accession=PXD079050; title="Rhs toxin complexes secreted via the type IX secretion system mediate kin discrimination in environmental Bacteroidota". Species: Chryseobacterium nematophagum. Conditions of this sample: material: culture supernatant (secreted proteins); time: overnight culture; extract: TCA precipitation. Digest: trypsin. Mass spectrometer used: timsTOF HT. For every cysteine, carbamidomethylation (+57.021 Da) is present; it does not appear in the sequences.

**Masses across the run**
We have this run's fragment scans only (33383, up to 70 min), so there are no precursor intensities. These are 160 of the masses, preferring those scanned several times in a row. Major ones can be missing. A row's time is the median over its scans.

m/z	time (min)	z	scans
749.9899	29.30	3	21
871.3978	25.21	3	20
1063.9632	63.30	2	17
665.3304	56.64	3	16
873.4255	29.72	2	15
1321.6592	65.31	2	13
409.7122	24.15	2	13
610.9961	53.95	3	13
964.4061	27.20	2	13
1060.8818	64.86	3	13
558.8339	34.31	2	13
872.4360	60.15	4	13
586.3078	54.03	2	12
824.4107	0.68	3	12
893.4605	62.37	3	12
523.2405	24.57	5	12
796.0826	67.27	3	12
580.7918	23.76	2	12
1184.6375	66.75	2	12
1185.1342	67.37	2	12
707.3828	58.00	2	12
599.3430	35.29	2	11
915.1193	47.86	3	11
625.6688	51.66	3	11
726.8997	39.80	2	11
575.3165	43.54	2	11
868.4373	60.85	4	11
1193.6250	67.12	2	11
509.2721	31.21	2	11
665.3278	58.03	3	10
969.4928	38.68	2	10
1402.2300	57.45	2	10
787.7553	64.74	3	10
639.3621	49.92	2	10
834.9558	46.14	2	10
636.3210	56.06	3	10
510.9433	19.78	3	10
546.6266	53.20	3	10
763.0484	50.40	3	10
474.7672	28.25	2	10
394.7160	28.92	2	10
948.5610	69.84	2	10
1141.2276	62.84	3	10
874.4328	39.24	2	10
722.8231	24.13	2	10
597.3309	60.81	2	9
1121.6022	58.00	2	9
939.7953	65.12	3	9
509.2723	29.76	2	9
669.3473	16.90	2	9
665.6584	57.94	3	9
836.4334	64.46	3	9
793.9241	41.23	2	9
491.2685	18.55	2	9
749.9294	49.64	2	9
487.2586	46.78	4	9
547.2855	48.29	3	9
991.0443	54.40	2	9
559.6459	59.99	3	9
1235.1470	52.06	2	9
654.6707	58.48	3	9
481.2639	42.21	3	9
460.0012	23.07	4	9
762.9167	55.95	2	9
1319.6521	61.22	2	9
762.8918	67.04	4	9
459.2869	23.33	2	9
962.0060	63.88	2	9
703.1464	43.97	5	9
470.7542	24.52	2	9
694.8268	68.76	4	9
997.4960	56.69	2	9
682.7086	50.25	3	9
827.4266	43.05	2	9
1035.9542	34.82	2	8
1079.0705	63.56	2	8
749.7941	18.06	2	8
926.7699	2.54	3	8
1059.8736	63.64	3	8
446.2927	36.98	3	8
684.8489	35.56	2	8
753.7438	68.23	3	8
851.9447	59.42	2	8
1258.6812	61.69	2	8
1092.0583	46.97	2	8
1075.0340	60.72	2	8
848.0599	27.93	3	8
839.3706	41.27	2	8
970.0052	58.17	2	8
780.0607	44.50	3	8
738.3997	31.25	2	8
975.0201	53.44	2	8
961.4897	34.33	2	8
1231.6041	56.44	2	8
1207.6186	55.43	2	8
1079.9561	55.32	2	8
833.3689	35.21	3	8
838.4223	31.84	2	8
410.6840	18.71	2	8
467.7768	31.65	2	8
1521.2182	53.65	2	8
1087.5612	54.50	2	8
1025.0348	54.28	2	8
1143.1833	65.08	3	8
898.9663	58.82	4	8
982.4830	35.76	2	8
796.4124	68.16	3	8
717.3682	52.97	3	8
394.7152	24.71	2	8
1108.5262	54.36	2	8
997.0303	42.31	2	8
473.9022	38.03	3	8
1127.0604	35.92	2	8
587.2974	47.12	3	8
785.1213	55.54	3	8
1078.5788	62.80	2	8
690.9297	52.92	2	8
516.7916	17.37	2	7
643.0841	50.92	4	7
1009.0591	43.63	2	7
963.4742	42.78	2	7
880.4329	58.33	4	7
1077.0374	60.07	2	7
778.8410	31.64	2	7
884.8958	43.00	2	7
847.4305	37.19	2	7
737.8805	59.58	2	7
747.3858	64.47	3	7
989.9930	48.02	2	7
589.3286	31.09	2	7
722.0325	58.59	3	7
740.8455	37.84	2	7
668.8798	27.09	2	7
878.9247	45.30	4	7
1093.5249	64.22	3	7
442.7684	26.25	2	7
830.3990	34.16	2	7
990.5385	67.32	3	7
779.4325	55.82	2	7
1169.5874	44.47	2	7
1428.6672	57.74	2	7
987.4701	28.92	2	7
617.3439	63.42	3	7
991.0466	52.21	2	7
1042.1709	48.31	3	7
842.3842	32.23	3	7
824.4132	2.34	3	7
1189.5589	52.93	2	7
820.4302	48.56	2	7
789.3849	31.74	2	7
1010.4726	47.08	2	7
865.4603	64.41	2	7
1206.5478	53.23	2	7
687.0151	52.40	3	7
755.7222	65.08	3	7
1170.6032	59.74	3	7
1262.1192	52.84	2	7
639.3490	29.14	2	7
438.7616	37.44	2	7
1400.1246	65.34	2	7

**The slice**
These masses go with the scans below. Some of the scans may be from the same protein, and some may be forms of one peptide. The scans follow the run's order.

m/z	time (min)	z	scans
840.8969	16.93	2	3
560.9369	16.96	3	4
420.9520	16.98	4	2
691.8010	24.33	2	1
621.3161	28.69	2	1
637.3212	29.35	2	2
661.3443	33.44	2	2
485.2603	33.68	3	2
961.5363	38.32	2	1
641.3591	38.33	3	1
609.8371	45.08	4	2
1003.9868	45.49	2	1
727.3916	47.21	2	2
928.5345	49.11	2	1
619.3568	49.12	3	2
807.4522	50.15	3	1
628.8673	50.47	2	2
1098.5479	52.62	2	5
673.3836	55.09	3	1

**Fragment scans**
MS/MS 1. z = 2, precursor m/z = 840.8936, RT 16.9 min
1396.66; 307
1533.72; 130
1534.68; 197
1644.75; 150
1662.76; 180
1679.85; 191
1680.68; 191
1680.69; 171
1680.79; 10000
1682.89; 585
Candidates, best first:
  FHKEEEKGDESFAK [60%]
Source protein: Phosphoglycerate kinase (pgk, A0A3M7LE31), if the peptide is right
Ions assigned:
y12	1396.66
y13	1533.72
b13	1534.68
p	1680.79

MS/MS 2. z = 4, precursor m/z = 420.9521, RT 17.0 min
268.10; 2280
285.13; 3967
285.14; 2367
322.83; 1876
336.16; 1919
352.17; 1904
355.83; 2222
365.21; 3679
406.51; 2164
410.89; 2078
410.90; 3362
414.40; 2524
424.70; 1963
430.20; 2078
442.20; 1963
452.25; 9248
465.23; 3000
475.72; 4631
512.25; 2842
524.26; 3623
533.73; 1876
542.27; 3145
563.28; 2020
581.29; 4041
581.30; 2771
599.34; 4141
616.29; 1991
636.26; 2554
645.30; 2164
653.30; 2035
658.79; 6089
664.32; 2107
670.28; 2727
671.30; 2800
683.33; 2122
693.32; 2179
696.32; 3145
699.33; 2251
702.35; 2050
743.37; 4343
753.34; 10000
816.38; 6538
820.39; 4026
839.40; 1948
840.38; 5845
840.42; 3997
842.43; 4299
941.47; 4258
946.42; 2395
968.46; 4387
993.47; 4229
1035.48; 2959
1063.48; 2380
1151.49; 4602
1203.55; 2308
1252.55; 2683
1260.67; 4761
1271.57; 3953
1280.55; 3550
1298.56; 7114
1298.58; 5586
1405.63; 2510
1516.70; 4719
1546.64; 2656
Candidates, best first:
  FHKEEEKGDESFAK [99%]
Source protein: Phosphoglycerate kinase (pgk, A0A3M7LE31)
Ions assigned:
b2	285.14
b5²⁺	336.16
y3	365.21
y4	452.25
b4-H2O	524.26
b4	542.27
y5-H2O	563.28
y5	581.29
b5-H2O	653.30
b11²⁺	658.79
b5	671.30
y6	696.32
y7	753.34
b8-NH3	968.46
y9-NH3	993.47
b11-H2O	1298.56
b13-H2O	1516.70

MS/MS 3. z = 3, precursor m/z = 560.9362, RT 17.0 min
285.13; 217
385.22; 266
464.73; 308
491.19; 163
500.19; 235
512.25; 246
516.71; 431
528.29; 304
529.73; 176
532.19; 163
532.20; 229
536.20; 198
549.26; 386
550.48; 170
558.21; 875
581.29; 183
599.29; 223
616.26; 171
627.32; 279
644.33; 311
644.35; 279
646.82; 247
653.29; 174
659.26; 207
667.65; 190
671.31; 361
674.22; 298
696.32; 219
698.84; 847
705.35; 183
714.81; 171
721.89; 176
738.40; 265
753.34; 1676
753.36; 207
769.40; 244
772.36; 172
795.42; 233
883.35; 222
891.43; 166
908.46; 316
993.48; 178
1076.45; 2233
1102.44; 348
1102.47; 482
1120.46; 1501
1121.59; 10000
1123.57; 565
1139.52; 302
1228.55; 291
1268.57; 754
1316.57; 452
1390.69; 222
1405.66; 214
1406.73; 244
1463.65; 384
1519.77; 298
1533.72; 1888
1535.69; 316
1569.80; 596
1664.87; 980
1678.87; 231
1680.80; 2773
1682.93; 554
Same neutral mass as scan 2, at another charge and at about the same time. The peaks in common include that scan's b2, b5, y5, y6 and y7.
Candidates, best first:
  FHKEEEKGDESFAK [99%]
Source protein: Phosphoglycerate kinase (pgk, A0A3M7LE31)
Ions assigned:
b2	285.13
b7²⁺	464.73
y5	581.29
b5	671.31
y6	696.32
y12²⁺	698.84
y7	753.34
y10	1139.52
y11	1268.57
b11	1316.57
b12	1463.65
y13	1533.72
p	1680.80

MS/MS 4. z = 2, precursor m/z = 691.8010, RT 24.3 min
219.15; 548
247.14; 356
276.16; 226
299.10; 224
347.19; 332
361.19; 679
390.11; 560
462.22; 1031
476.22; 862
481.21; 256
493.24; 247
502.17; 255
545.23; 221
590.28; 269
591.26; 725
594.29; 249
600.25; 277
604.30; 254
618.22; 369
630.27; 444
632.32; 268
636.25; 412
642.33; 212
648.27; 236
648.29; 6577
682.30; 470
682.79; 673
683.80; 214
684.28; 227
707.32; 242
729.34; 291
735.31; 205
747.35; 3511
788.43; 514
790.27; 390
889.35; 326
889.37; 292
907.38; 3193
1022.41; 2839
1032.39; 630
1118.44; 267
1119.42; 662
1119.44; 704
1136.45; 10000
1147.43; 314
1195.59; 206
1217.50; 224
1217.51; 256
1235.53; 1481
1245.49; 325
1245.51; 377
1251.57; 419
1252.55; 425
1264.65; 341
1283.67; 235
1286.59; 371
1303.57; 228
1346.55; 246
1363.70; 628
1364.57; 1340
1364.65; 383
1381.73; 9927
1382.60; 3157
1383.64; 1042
Candidates, best first:
  FVNDCVGEDAEK [99%]
Source protein: Phosphoglycerate kinase (pgk, A0A3M7LE31)
Ions assigned:
a2	219.15
b2	247.14
y2	276.16
y3	347.19
b3	361.19
int(NDC)	390.11
y4	462.22
b4	476.22
y5	591.26
y6-H2O	630.27
b5	636.25
y6	648.29
p-H2O²⁺	682.79
a6	707.32
y7-H2O	729.34
b6	735.31
y7	747.35
y8-H2O	889.37
y8	907.38
y9	1022.41
y10-H2O	1118.44
y10-NH3	1119.42
y10	1136.45
y11-H2O	1217.51
y11	1235.53
p	1382.60

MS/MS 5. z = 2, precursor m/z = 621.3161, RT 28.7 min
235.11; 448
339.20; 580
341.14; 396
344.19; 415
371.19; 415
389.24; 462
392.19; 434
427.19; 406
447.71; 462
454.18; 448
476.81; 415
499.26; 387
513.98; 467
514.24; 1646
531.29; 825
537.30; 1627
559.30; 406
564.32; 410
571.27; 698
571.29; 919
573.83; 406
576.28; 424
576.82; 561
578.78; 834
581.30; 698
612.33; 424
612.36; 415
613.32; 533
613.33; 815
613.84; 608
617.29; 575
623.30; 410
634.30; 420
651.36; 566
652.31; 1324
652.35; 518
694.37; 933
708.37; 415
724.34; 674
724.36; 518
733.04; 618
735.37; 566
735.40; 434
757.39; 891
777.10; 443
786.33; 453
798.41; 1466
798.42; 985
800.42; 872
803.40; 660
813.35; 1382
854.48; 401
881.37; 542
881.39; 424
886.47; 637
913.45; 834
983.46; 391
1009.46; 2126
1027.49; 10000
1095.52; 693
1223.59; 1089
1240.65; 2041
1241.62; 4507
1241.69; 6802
Candidates, best first:
  TINDFNFKDK [99%]
Source protein: Phosphoglycerate kinase (pgk, A0A3M7LE31)
Ions assigned:
b4-NH3	427.19
y8²⁺	514.24
y4	537.30
y5	651.36
y6	798.42
y7	913.45
y8-H2O	1009.46
y8	1027.49
b9	1095.52
p	1241.62

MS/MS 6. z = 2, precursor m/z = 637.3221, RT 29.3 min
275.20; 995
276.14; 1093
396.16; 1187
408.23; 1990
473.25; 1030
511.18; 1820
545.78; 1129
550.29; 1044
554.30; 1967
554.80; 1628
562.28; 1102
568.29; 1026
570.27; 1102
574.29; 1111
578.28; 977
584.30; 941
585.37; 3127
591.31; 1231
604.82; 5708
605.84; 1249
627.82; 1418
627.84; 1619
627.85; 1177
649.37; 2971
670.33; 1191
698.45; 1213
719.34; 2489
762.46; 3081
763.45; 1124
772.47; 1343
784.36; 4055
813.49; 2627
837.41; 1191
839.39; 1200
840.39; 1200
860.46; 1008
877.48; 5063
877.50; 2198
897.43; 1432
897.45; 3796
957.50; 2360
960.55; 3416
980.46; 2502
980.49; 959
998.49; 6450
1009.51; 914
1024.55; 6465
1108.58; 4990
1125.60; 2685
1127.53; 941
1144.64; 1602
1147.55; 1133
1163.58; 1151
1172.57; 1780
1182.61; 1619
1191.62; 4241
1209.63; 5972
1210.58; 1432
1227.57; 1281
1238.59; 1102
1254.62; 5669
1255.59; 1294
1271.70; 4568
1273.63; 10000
Candidates, best first:
  M[Oxidation]KTINDFNFK [99%]
Source protein: Phosphoglycerate kinase (pgk, A0A3M7LE31)
Ions assigned:
b2	276.14
y3	408.23
y9-H2O²⁺	554.80
y5	670.33
b6	719.34
y6	784.36
y7	897.45
b8	980.46
y8-H2O	980.49
y8	998.49
y9-H2O	1108.58
b9	1127.53
p	1273.63
Further peaks fit a co-eluting peptide: M[Oxidation]TFDINM[Oxidation]IKK (2+), giving b3 396.16, b4 511.18, y5 649.37, y6 762.46, y7 877.48, y8 1024.55, y9 1125.60

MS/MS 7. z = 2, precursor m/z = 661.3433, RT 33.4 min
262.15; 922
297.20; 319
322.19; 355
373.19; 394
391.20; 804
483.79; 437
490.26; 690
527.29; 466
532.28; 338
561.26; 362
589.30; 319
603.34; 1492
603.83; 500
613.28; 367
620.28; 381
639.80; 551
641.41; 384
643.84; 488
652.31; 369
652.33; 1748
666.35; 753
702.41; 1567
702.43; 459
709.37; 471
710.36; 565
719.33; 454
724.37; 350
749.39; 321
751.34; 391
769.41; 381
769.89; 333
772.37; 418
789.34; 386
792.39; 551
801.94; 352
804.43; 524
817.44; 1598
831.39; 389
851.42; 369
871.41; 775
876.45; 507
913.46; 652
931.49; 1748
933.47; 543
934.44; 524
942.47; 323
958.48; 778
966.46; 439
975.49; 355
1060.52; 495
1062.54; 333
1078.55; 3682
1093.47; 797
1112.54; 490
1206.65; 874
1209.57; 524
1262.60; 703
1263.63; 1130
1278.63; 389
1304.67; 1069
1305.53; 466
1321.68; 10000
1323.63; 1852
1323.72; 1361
Candidates, best first:
  DKFNDVILN[Deamidated]SR [98%]
Source protein: Phosphoglycerate kinase (pgk, A0A3M7LE31)
Ions assigned:
y2	262.15
b3-H2O	373.19
b3	391.20
y4	490.26
y5	603.34
y10²⁺	603.83
b5	620.28
p-H2O²⁺	652.33
y6	702.41
b6	719.33
y7	817.44
y8-H2O	913.46
y8	931.49
b9	1060.52
y9	1078.55
y10	1206.65
p	1321.68

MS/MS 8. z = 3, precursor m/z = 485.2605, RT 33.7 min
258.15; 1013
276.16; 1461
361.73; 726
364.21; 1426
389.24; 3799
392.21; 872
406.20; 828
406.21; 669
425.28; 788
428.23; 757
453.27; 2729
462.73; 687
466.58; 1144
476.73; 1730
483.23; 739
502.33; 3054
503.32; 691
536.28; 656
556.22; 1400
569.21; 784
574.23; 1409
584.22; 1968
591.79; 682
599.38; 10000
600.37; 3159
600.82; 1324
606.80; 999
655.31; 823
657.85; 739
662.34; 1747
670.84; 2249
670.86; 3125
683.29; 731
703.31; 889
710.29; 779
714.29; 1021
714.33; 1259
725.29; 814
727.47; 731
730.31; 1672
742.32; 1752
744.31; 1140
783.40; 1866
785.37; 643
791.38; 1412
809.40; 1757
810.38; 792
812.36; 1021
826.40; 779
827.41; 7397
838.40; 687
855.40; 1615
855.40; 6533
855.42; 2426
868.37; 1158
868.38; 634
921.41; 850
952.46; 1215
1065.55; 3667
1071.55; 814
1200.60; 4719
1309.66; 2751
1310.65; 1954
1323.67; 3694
Candidates, best first: not identified

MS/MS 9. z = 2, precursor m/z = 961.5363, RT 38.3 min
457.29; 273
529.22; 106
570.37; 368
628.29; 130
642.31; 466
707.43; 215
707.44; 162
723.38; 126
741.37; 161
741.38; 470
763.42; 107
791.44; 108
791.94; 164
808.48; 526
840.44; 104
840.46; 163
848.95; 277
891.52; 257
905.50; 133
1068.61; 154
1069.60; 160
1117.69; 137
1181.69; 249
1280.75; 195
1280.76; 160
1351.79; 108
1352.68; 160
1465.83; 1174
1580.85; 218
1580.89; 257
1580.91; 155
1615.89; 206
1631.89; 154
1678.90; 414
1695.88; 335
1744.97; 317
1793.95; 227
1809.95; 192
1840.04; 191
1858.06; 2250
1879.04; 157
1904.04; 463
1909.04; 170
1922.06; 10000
Candidates, best first:
  ILDDGGAVILM[Oxidation]THLGRPK [99%]
Source protein: Phosphoglycerate kinase (pgk, A0A3M7LE31)
Ions assigned:
y4	457.29
y5	570.37
b7	642.31
y6	707.43
b8	741.38
y7	808.48
y8-CH4SO	891.52
y10-CH4SO	1117.69
y10	1181.69
y11	1280.75
y12	1351.79
b13	1352.68
y14	1465.83
y15	1580.85
y16-CH4SO	1631.89
b16	1678.90
y16	1695.88
y17-CH4SO	1744.97
p	1922.06

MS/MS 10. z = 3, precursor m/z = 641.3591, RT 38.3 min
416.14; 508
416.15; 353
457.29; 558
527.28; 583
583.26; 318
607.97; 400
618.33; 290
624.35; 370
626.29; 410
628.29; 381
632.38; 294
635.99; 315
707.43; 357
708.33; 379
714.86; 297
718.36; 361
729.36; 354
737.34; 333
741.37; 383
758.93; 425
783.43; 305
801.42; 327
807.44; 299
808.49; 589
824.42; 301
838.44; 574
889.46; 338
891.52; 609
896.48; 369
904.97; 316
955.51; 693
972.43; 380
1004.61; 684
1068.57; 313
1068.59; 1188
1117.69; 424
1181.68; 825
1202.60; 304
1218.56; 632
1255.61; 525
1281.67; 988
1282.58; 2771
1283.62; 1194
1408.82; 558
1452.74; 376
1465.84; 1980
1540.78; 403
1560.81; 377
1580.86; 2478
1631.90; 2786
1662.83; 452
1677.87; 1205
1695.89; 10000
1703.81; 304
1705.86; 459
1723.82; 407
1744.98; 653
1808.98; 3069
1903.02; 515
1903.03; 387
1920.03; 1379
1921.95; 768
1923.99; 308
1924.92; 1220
The same neutral mass as scan 9, at another charge and at about the same time. The peaks in common include that scan's b8, y4, y6, y7, y10, y14, y15 and y16.
Candidates, best first:
  ILDDGGAVILM[Oxidation]THLGRPK [99%]
Source protein: Phosphoglycerate kinase (pgk, A0A3M7LE31)
Ions assigned:
y4	457.29
y11-NH3²⁺	632.38
y6	707.43
b8	741.37
y7	808.49
y8-CH4SO	891.52
y17-NH3²⁺	896.48
y17²⁺	904.97
y8	955.51
y9-CH4SO	1004.61
y9	1068.59
y10-CH4SO	1117.69
y10	1181.68
y13	1408.82
y14	1465.84
y15	1580.86
y16-CH4SO	1631.90
y16-H2O	1677.87
y16	1695.89
y17	1808.98

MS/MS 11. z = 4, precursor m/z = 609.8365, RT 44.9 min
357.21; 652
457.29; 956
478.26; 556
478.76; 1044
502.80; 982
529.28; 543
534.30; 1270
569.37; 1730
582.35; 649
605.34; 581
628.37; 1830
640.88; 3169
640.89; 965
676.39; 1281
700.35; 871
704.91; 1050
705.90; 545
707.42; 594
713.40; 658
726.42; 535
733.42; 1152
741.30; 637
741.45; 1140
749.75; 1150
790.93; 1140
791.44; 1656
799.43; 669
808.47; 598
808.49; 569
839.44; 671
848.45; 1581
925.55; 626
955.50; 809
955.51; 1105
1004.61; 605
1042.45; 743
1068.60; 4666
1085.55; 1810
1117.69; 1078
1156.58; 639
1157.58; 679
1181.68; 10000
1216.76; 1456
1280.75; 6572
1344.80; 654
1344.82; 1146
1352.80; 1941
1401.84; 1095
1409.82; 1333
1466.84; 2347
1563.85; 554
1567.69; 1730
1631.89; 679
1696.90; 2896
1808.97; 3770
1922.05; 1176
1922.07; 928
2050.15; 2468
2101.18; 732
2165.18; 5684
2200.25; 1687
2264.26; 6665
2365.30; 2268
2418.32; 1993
Compared with scan 9, the neutral mass is about 514.26 Da heavier. Shared peaks include that scan's y4, y6, y7, y10 and y11. Shifted by that mass: that scan's b7 to 1156.58 (b12 here).
Candidates, best first:
  ATVDKILDDGGAVILM[Oxidation]THLGRPK [99%]
Source protein: Phosphoglycerate kinase (pgk, A0A3M7LE31)
Ions assigned:
int(DKI)	357.21
y4	457.29
y8²⁺	478.26
p-H2O⁴⁺	605.34
b6	628.37
y11²⁺	640.88
y12²⁺	676.39
y13²⁺	704.91
y6	707.42
y14²⁺	733.42
b7	741.45
y15²⁺	790.93
y7-NH3	791.44
y7	808.47
b8-NH3	839.44
y16²⁺	848.45
y8	955.51
y9	1068.60
b11	1085.55
b12	1156.58
b12 isotope	1157.58
y10	1181.68
y11-CH4SO	1216.76
y11	1280.75
y14-CH4SO	1401.84
y15-NH3	1563.85
y16-CH4SO	1631.89
y17	1808.97
y18	1922.05
y19	2050.15
y20-CH4SO	2101.18
y20	2165.18
y21-CH4SO	2200.25
y21	2264.26
y22	2365.30

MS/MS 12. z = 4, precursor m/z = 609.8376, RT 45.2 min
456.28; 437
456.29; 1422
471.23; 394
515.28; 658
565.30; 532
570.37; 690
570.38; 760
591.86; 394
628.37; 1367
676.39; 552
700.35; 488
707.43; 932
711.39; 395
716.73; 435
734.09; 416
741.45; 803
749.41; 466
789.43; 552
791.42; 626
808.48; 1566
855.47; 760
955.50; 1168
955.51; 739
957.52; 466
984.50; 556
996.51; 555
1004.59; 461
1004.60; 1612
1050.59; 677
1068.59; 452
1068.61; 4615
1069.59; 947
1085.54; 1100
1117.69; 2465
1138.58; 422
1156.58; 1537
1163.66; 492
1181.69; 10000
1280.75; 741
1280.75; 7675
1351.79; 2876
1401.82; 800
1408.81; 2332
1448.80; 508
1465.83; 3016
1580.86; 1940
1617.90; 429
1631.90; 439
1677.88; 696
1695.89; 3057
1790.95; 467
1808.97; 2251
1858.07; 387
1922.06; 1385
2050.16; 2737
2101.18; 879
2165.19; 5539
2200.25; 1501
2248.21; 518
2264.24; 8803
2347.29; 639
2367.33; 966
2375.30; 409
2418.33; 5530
Same precursor as scan 11 and at about the same time. Recurring here: scan 11's y9, y10, y11, y17, y18, y19, y20 and y21.
Candidates, best first:
  ATVDKILDDGGAVILM[Oxidation]THLGRPK [99%]
Source protein: Phosphoglycerate kinase (pgk, A0A3M7LE31)
Ions assigned:
b5	515.28
y5	570.38
b6	628.37
y6	707.43
b7	741.45
y7	808.48
y8	955.51
y9-CH4SO	1004.60
y9-H2O	1050.59
y9	1068.59
b11	1085.54
y10-CH4SO	1117.69
b12-H2O	1138.58
b12	1156.58
y10	1181.69
y11	1280.75
y12	1351.79
y13	1408.81
y14-NH3	1448.80
y14	1465.83
y15	1580.86
y16-H2O	1677.88
y16	1695.89
y17-H2O	1790.95
y17	1808.97
y18-CH4SO	1858.07
y18	1922.06
y19	2050.16
y20-CH4SO	2101.18
y20	2165.19
y21-CH4SO	2200.25
y21	2264.24
y22-H2O	2347.29

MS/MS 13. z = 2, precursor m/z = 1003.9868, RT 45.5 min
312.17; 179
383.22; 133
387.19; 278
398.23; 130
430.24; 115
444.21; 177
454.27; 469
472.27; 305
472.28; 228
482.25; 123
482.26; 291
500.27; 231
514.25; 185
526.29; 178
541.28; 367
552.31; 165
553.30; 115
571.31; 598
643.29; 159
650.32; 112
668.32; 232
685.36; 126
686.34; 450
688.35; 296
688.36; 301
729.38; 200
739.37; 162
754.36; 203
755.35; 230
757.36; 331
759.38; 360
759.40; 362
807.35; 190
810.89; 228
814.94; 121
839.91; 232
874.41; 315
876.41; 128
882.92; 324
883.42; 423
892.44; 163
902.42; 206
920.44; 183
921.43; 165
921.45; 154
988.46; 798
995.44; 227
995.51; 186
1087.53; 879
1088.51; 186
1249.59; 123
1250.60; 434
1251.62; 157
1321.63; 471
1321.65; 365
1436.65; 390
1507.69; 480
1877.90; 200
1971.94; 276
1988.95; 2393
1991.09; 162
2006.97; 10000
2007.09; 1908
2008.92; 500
Candidates, best first:
  Q[Deamidated]LSGLADAYVNDAFGTAHR [98%]
Source protein: Phosphoglycerate kinase (pgk, A0A3M7LE31)
Ions assigned:
y2	312.17
y3	383.22
b4	387.19
a5	472.27
b5-H2O	482.26
b5	500.27
y5	541.28
b6-H2O	553.30
b6	571.31
b7-H2O	668.32
b7	686.34
y6	688.35
b8-H2O	739.37
y14²⁺	754.36
b8	757.36
y7	759.40
y15²⁺	810.89
y8	874.41
y17²⁺	882.92
y17²⁺ isotope	883.42
a9	892.44
b9-H2O	902.42
b9	920.44
y9	988.46
y10	1087.53
y11	1250.60
y12	1321.63
y13	1436.65
y14	1507.69
y18	1877.90
p	2006.97

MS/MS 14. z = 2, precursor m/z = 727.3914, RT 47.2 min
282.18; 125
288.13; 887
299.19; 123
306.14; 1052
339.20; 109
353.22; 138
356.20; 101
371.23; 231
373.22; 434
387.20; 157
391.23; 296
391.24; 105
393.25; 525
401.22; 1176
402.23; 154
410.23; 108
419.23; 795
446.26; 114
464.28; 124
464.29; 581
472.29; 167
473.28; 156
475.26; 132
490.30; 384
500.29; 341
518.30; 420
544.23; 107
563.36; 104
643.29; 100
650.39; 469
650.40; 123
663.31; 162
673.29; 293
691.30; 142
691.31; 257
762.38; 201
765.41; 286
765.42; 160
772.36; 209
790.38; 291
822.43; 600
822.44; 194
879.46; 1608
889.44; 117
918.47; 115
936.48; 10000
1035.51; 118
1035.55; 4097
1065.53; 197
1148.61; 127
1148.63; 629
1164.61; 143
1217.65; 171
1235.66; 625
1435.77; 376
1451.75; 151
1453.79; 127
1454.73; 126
Candidates, best first:
  AFSLVGGGDSVAFVK [99%]
Source protein: Phosphoglycerate kinase (pgk, A0A3M7LE31)
Ions assigned:
b3-H2O	288.13
b3	306.14
a4	391.23
y3	393.25
b4-H2O	401.22
b4	419.23
y4	464.29
a5	490.30
b5-H2O	500.29
b5	518.30
y5	563.36
y6	650.39
y7	765.41
y8	822.43
y9	879.46
y10-H2O	918.47
y10	936.48
y11	1035.55
y12	1148.63
y13-H2O	1217.65
y13	1235.66

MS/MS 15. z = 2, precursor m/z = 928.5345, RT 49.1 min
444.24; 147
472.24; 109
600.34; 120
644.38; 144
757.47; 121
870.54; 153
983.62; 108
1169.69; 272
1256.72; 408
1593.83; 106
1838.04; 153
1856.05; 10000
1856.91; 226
Candidates, best first:
  AASELKSGEILLLENLR [90%]
Source protein: Phosphoglycerate kinase (pgk, A0A3M7LE31)
Ions assigned:
a5	444.24
b5	472.24
b6	600.34
y5	644.38
y6	757.47
y7	870.54
y8	983.62
y10	1169.69
y11	1256.72
p	1856.05

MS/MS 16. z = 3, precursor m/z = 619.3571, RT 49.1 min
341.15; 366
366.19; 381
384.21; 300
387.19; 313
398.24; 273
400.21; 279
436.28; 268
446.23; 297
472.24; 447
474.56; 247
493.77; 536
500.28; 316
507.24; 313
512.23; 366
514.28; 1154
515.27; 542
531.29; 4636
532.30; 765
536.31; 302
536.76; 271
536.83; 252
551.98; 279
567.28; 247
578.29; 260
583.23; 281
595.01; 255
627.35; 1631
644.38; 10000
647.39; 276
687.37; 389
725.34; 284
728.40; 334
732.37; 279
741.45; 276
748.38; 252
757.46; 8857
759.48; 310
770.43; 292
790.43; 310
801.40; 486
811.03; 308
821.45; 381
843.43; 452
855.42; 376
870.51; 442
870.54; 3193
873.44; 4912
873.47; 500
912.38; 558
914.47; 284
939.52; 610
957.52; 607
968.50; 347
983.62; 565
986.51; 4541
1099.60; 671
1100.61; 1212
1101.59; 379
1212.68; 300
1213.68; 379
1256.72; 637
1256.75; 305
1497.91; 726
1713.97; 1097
The same neutral mass as scan 15, at another charge and at about the same time. Recurring here: that scan's b5, y5, y6, y7, y8 and y11.
Candidates, best first:
  AASELKSGEILLLENLR [99%]
Source protein: Phosphoglycerate kinase (pgk, A0A3M7LE31)
Ions assigned:
b4-H2O	341.15
b5	472.24
b10²⁺	493.77
y4	531.29
y5-NH3	627.35
y5	644.38
b7	687.37
y6	757.46
b9-H2O	855.42
y7	870.54
b9	873.44
b10-H2O	968.50
y8	983.62
b10	986.51
b11	1099.60
b12	1212.68
b12 isotope	1213.68
y11	1256.72
y13	1497.91
y15	1713.97

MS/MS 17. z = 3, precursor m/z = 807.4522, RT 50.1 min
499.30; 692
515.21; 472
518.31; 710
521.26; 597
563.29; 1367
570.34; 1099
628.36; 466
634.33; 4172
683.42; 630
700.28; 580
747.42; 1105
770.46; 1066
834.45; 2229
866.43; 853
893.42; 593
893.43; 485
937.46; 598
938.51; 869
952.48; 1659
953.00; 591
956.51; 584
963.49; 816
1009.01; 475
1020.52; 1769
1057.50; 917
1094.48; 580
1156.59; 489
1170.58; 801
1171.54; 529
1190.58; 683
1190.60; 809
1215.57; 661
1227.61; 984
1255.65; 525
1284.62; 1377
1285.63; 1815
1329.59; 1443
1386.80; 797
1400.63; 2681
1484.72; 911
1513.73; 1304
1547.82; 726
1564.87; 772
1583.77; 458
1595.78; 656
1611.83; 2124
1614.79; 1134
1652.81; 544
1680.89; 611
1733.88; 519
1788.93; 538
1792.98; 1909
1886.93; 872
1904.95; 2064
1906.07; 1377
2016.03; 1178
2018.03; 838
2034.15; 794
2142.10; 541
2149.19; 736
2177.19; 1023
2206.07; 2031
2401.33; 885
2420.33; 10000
Relative to scan 11, the neutral mass is about 15.98 Da lighter. Shared peaks include that scan's b6 and b12. Moved by the same mass: that scan's y17 to 1792.98, y18 to 1906.07, y19 to 2034.15, y20 to 2149.19.
Candidates, best first:
  ATVDKILDDGGAVILMTHLGRPK [90%]
Source protein: Phosphoglycerate kinase (pgk, A0A3M7LE31)
Ions assigned:
b6	628.36
b12	1156.59
b13	1255.65
y15	1564.87
y17	1792.98
y18	1906.07
y19	2034.15
y20	2149.19
b21	2177.19
p	2420.33
Further peaks fit a co-eluting peptide: IVTAEEHNYLGGLGESIAGM[Oxidation]LAR (3+), giving y6 634.33, y7 747.42, y8 834.45, y9 963.49, y10 1020.52, b9 1057.50, b10 1170.58, b11 1227.61, b12 1284.62, b15 1583.77

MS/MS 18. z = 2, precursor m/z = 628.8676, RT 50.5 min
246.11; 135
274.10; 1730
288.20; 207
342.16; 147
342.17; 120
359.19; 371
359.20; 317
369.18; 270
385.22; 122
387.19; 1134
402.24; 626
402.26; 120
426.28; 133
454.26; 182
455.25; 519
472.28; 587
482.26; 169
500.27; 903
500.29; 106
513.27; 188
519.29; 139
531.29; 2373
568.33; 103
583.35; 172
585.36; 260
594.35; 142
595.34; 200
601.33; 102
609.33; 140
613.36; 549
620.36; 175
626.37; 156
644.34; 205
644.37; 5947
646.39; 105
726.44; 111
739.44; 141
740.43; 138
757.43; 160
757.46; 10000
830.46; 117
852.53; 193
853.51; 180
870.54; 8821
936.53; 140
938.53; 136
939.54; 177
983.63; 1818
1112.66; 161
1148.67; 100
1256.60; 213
Relative to scan 16, this peptide measures about 599.33 Da lighter. The peaks in common include scan 16's y4, y5, y6, y7 and y8. Shifted by that mass: that scan's b9 to 274.10 (b3 here), b10 to 387.19 (b4 here), b11 to 500.27 (b5 here), b12 to 613.36 (b6 here).
Candidates, best first:
  SGEILLLENLR [99%]
Source protein: Phosphoglycerate kinase (pgk, A0A3M7LE31)
Ions assigned:
a3	246.11
b3	274.10
y2	288.20
b4-H2O	369.18
y3-NH3	385.22
b4	387.19
y3	402.24
a5	472.28
b5-H2O	482.26
b5	500.27
y4-H2O	513.27
y4	531.29
a6	585.36
b6-H2O	595.34
b6	613.36
y5	644.37
b7	726.44
y6-H2O	739.44
y6-NH3	740.43
y6	757.46
y7-H2O	852.53
y7-NH3	853.51
y7	870.54
y8	983.63
y9	1112.66

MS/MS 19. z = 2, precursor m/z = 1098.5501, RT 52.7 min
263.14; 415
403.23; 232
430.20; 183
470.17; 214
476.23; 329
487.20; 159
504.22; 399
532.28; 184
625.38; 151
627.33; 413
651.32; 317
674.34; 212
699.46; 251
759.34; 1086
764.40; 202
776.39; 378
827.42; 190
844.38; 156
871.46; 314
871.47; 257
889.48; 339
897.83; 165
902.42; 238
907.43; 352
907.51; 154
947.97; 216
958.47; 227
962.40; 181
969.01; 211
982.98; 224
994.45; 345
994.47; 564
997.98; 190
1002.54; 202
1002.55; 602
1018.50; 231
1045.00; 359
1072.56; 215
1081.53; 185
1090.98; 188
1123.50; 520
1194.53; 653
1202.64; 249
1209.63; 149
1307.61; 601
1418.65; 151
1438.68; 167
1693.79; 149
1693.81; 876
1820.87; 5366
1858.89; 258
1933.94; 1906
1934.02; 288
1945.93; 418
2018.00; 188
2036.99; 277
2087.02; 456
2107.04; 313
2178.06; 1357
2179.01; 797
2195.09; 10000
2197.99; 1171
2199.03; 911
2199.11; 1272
Candidates, best first:
  VYLPSDTIIAESFNNEVER [99%]
Source protein: Phosphoglycerate kinase (pgk, A0A3M7LE31)
Ions assigned:
b2	263.14
y3	403.23
y4	532.28
b7	776.39
b8-H2O	871.46
b8	889.48
y16-NH3²⁺	902.42
y7	907.43
y17-H2O²⁺	958.47
y8	994.45
b9	1002.55
y9	1123.50
y10	1194.53
b11	1202.64
y11	1307.61
y16	1820.87
y17	1933.94

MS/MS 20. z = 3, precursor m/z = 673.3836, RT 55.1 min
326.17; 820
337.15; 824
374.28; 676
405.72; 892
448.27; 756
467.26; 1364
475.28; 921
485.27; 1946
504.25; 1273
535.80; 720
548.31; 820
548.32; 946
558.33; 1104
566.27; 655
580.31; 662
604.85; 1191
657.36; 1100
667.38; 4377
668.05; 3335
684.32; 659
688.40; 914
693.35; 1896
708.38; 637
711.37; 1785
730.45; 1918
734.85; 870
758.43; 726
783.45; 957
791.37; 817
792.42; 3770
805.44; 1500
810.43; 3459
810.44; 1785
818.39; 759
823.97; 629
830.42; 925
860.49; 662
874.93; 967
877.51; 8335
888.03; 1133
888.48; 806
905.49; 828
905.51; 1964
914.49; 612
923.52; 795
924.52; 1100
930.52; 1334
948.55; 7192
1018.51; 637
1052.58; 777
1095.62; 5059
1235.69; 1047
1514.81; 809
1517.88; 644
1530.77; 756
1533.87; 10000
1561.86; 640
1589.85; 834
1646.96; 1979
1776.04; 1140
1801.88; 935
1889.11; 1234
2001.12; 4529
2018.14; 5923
Candidates, best first:
  ENKIPEVLFAFNEIVKK [99%]
Source protein: DNA polymerase III subunit gamma/tau (dnaX, A0A3M7LED8)
Ions assigned:
int(PEV)	326.17
y3	374.28
b7²⁺	405.72
b4-H2O	467.26
b4	485.27
int(FNEI)	504.25
b9²⁺	535.80
y9²⁺	548.31
y10²⁺	604.85
int(PEVLFA)	657.36
p-H2O³⁺	667.38
b6-H2O	693.35
b6	711.37
y6	730.45
y13-H2O²⁺	758.43
b7-H2O	792.42
b7	810.44
y14²⁺	823.97
y7-NH3	860.49
y7	877.51
y15²⁺	888.03
b8-H2O	905.51
b8	923.52
y8	948.55
b9-H2O	1052.58
y9	1095.62
y13	1533.87
y14	1646.96
y16	1889.11
p	2018.14

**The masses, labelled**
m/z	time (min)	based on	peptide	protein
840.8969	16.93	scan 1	FHKEEEKGDESFAK (uncertain)	pgk, if the peptide is right
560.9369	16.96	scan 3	FHKEEEKGDESFAK	pgk
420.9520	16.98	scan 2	FHKEEEKGDESFAK	pgk
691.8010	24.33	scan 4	FVNDCVGEDAEK	pgk
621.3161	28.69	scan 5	TINDFNFKDK	pgk
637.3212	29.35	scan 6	M[Oxidation]KTINDFNFK	pgk
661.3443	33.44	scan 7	DKFNDVILN[Deamidated]SR	pgk
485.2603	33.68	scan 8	unknown	-
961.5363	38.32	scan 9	ILDDGGAVILM[Oxidation]THLGRPK	pgk
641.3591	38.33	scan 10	ILDDGGAVILM[Oxidation]THLGRPK	pgk
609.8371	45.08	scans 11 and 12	ATVDKILDDGGAVILM[Oxidation]THLGRPK	pgk
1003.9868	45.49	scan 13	Q[Deamidated]LSGLADAYVNDAFGTAHR	pgk
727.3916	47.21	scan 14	AFSLVGGGDSVAFVK	pgk
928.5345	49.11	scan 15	AASELKSGEILLLENLR	pgk
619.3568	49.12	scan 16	AASELKSGEILLLENLR	pgk
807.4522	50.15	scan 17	ATVDKILDDGGAVILMTHLGRPK	pgk
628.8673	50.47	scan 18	SGEILLLENLR	pgk
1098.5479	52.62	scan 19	VYLPSDTIIAESFNNEVER	pgk
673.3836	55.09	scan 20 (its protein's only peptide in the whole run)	ENKIPEVLFAFNEIVKK	dnaX (rests on one peptide)

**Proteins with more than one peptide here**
- Scans 2, 3, 4, 5, 6, 7, 9, 10, 11, 12, 13, 14, 15, 16, 17, 18 and 19: 12 peptides of Phosphoglycerate kinase (pgk, A0A3M7LE31). These scans cover residues 1-12, 41-63, 89-150, 261-279, 302-312 and 347-361 of its 396 residues. Scan 1 may belong here too.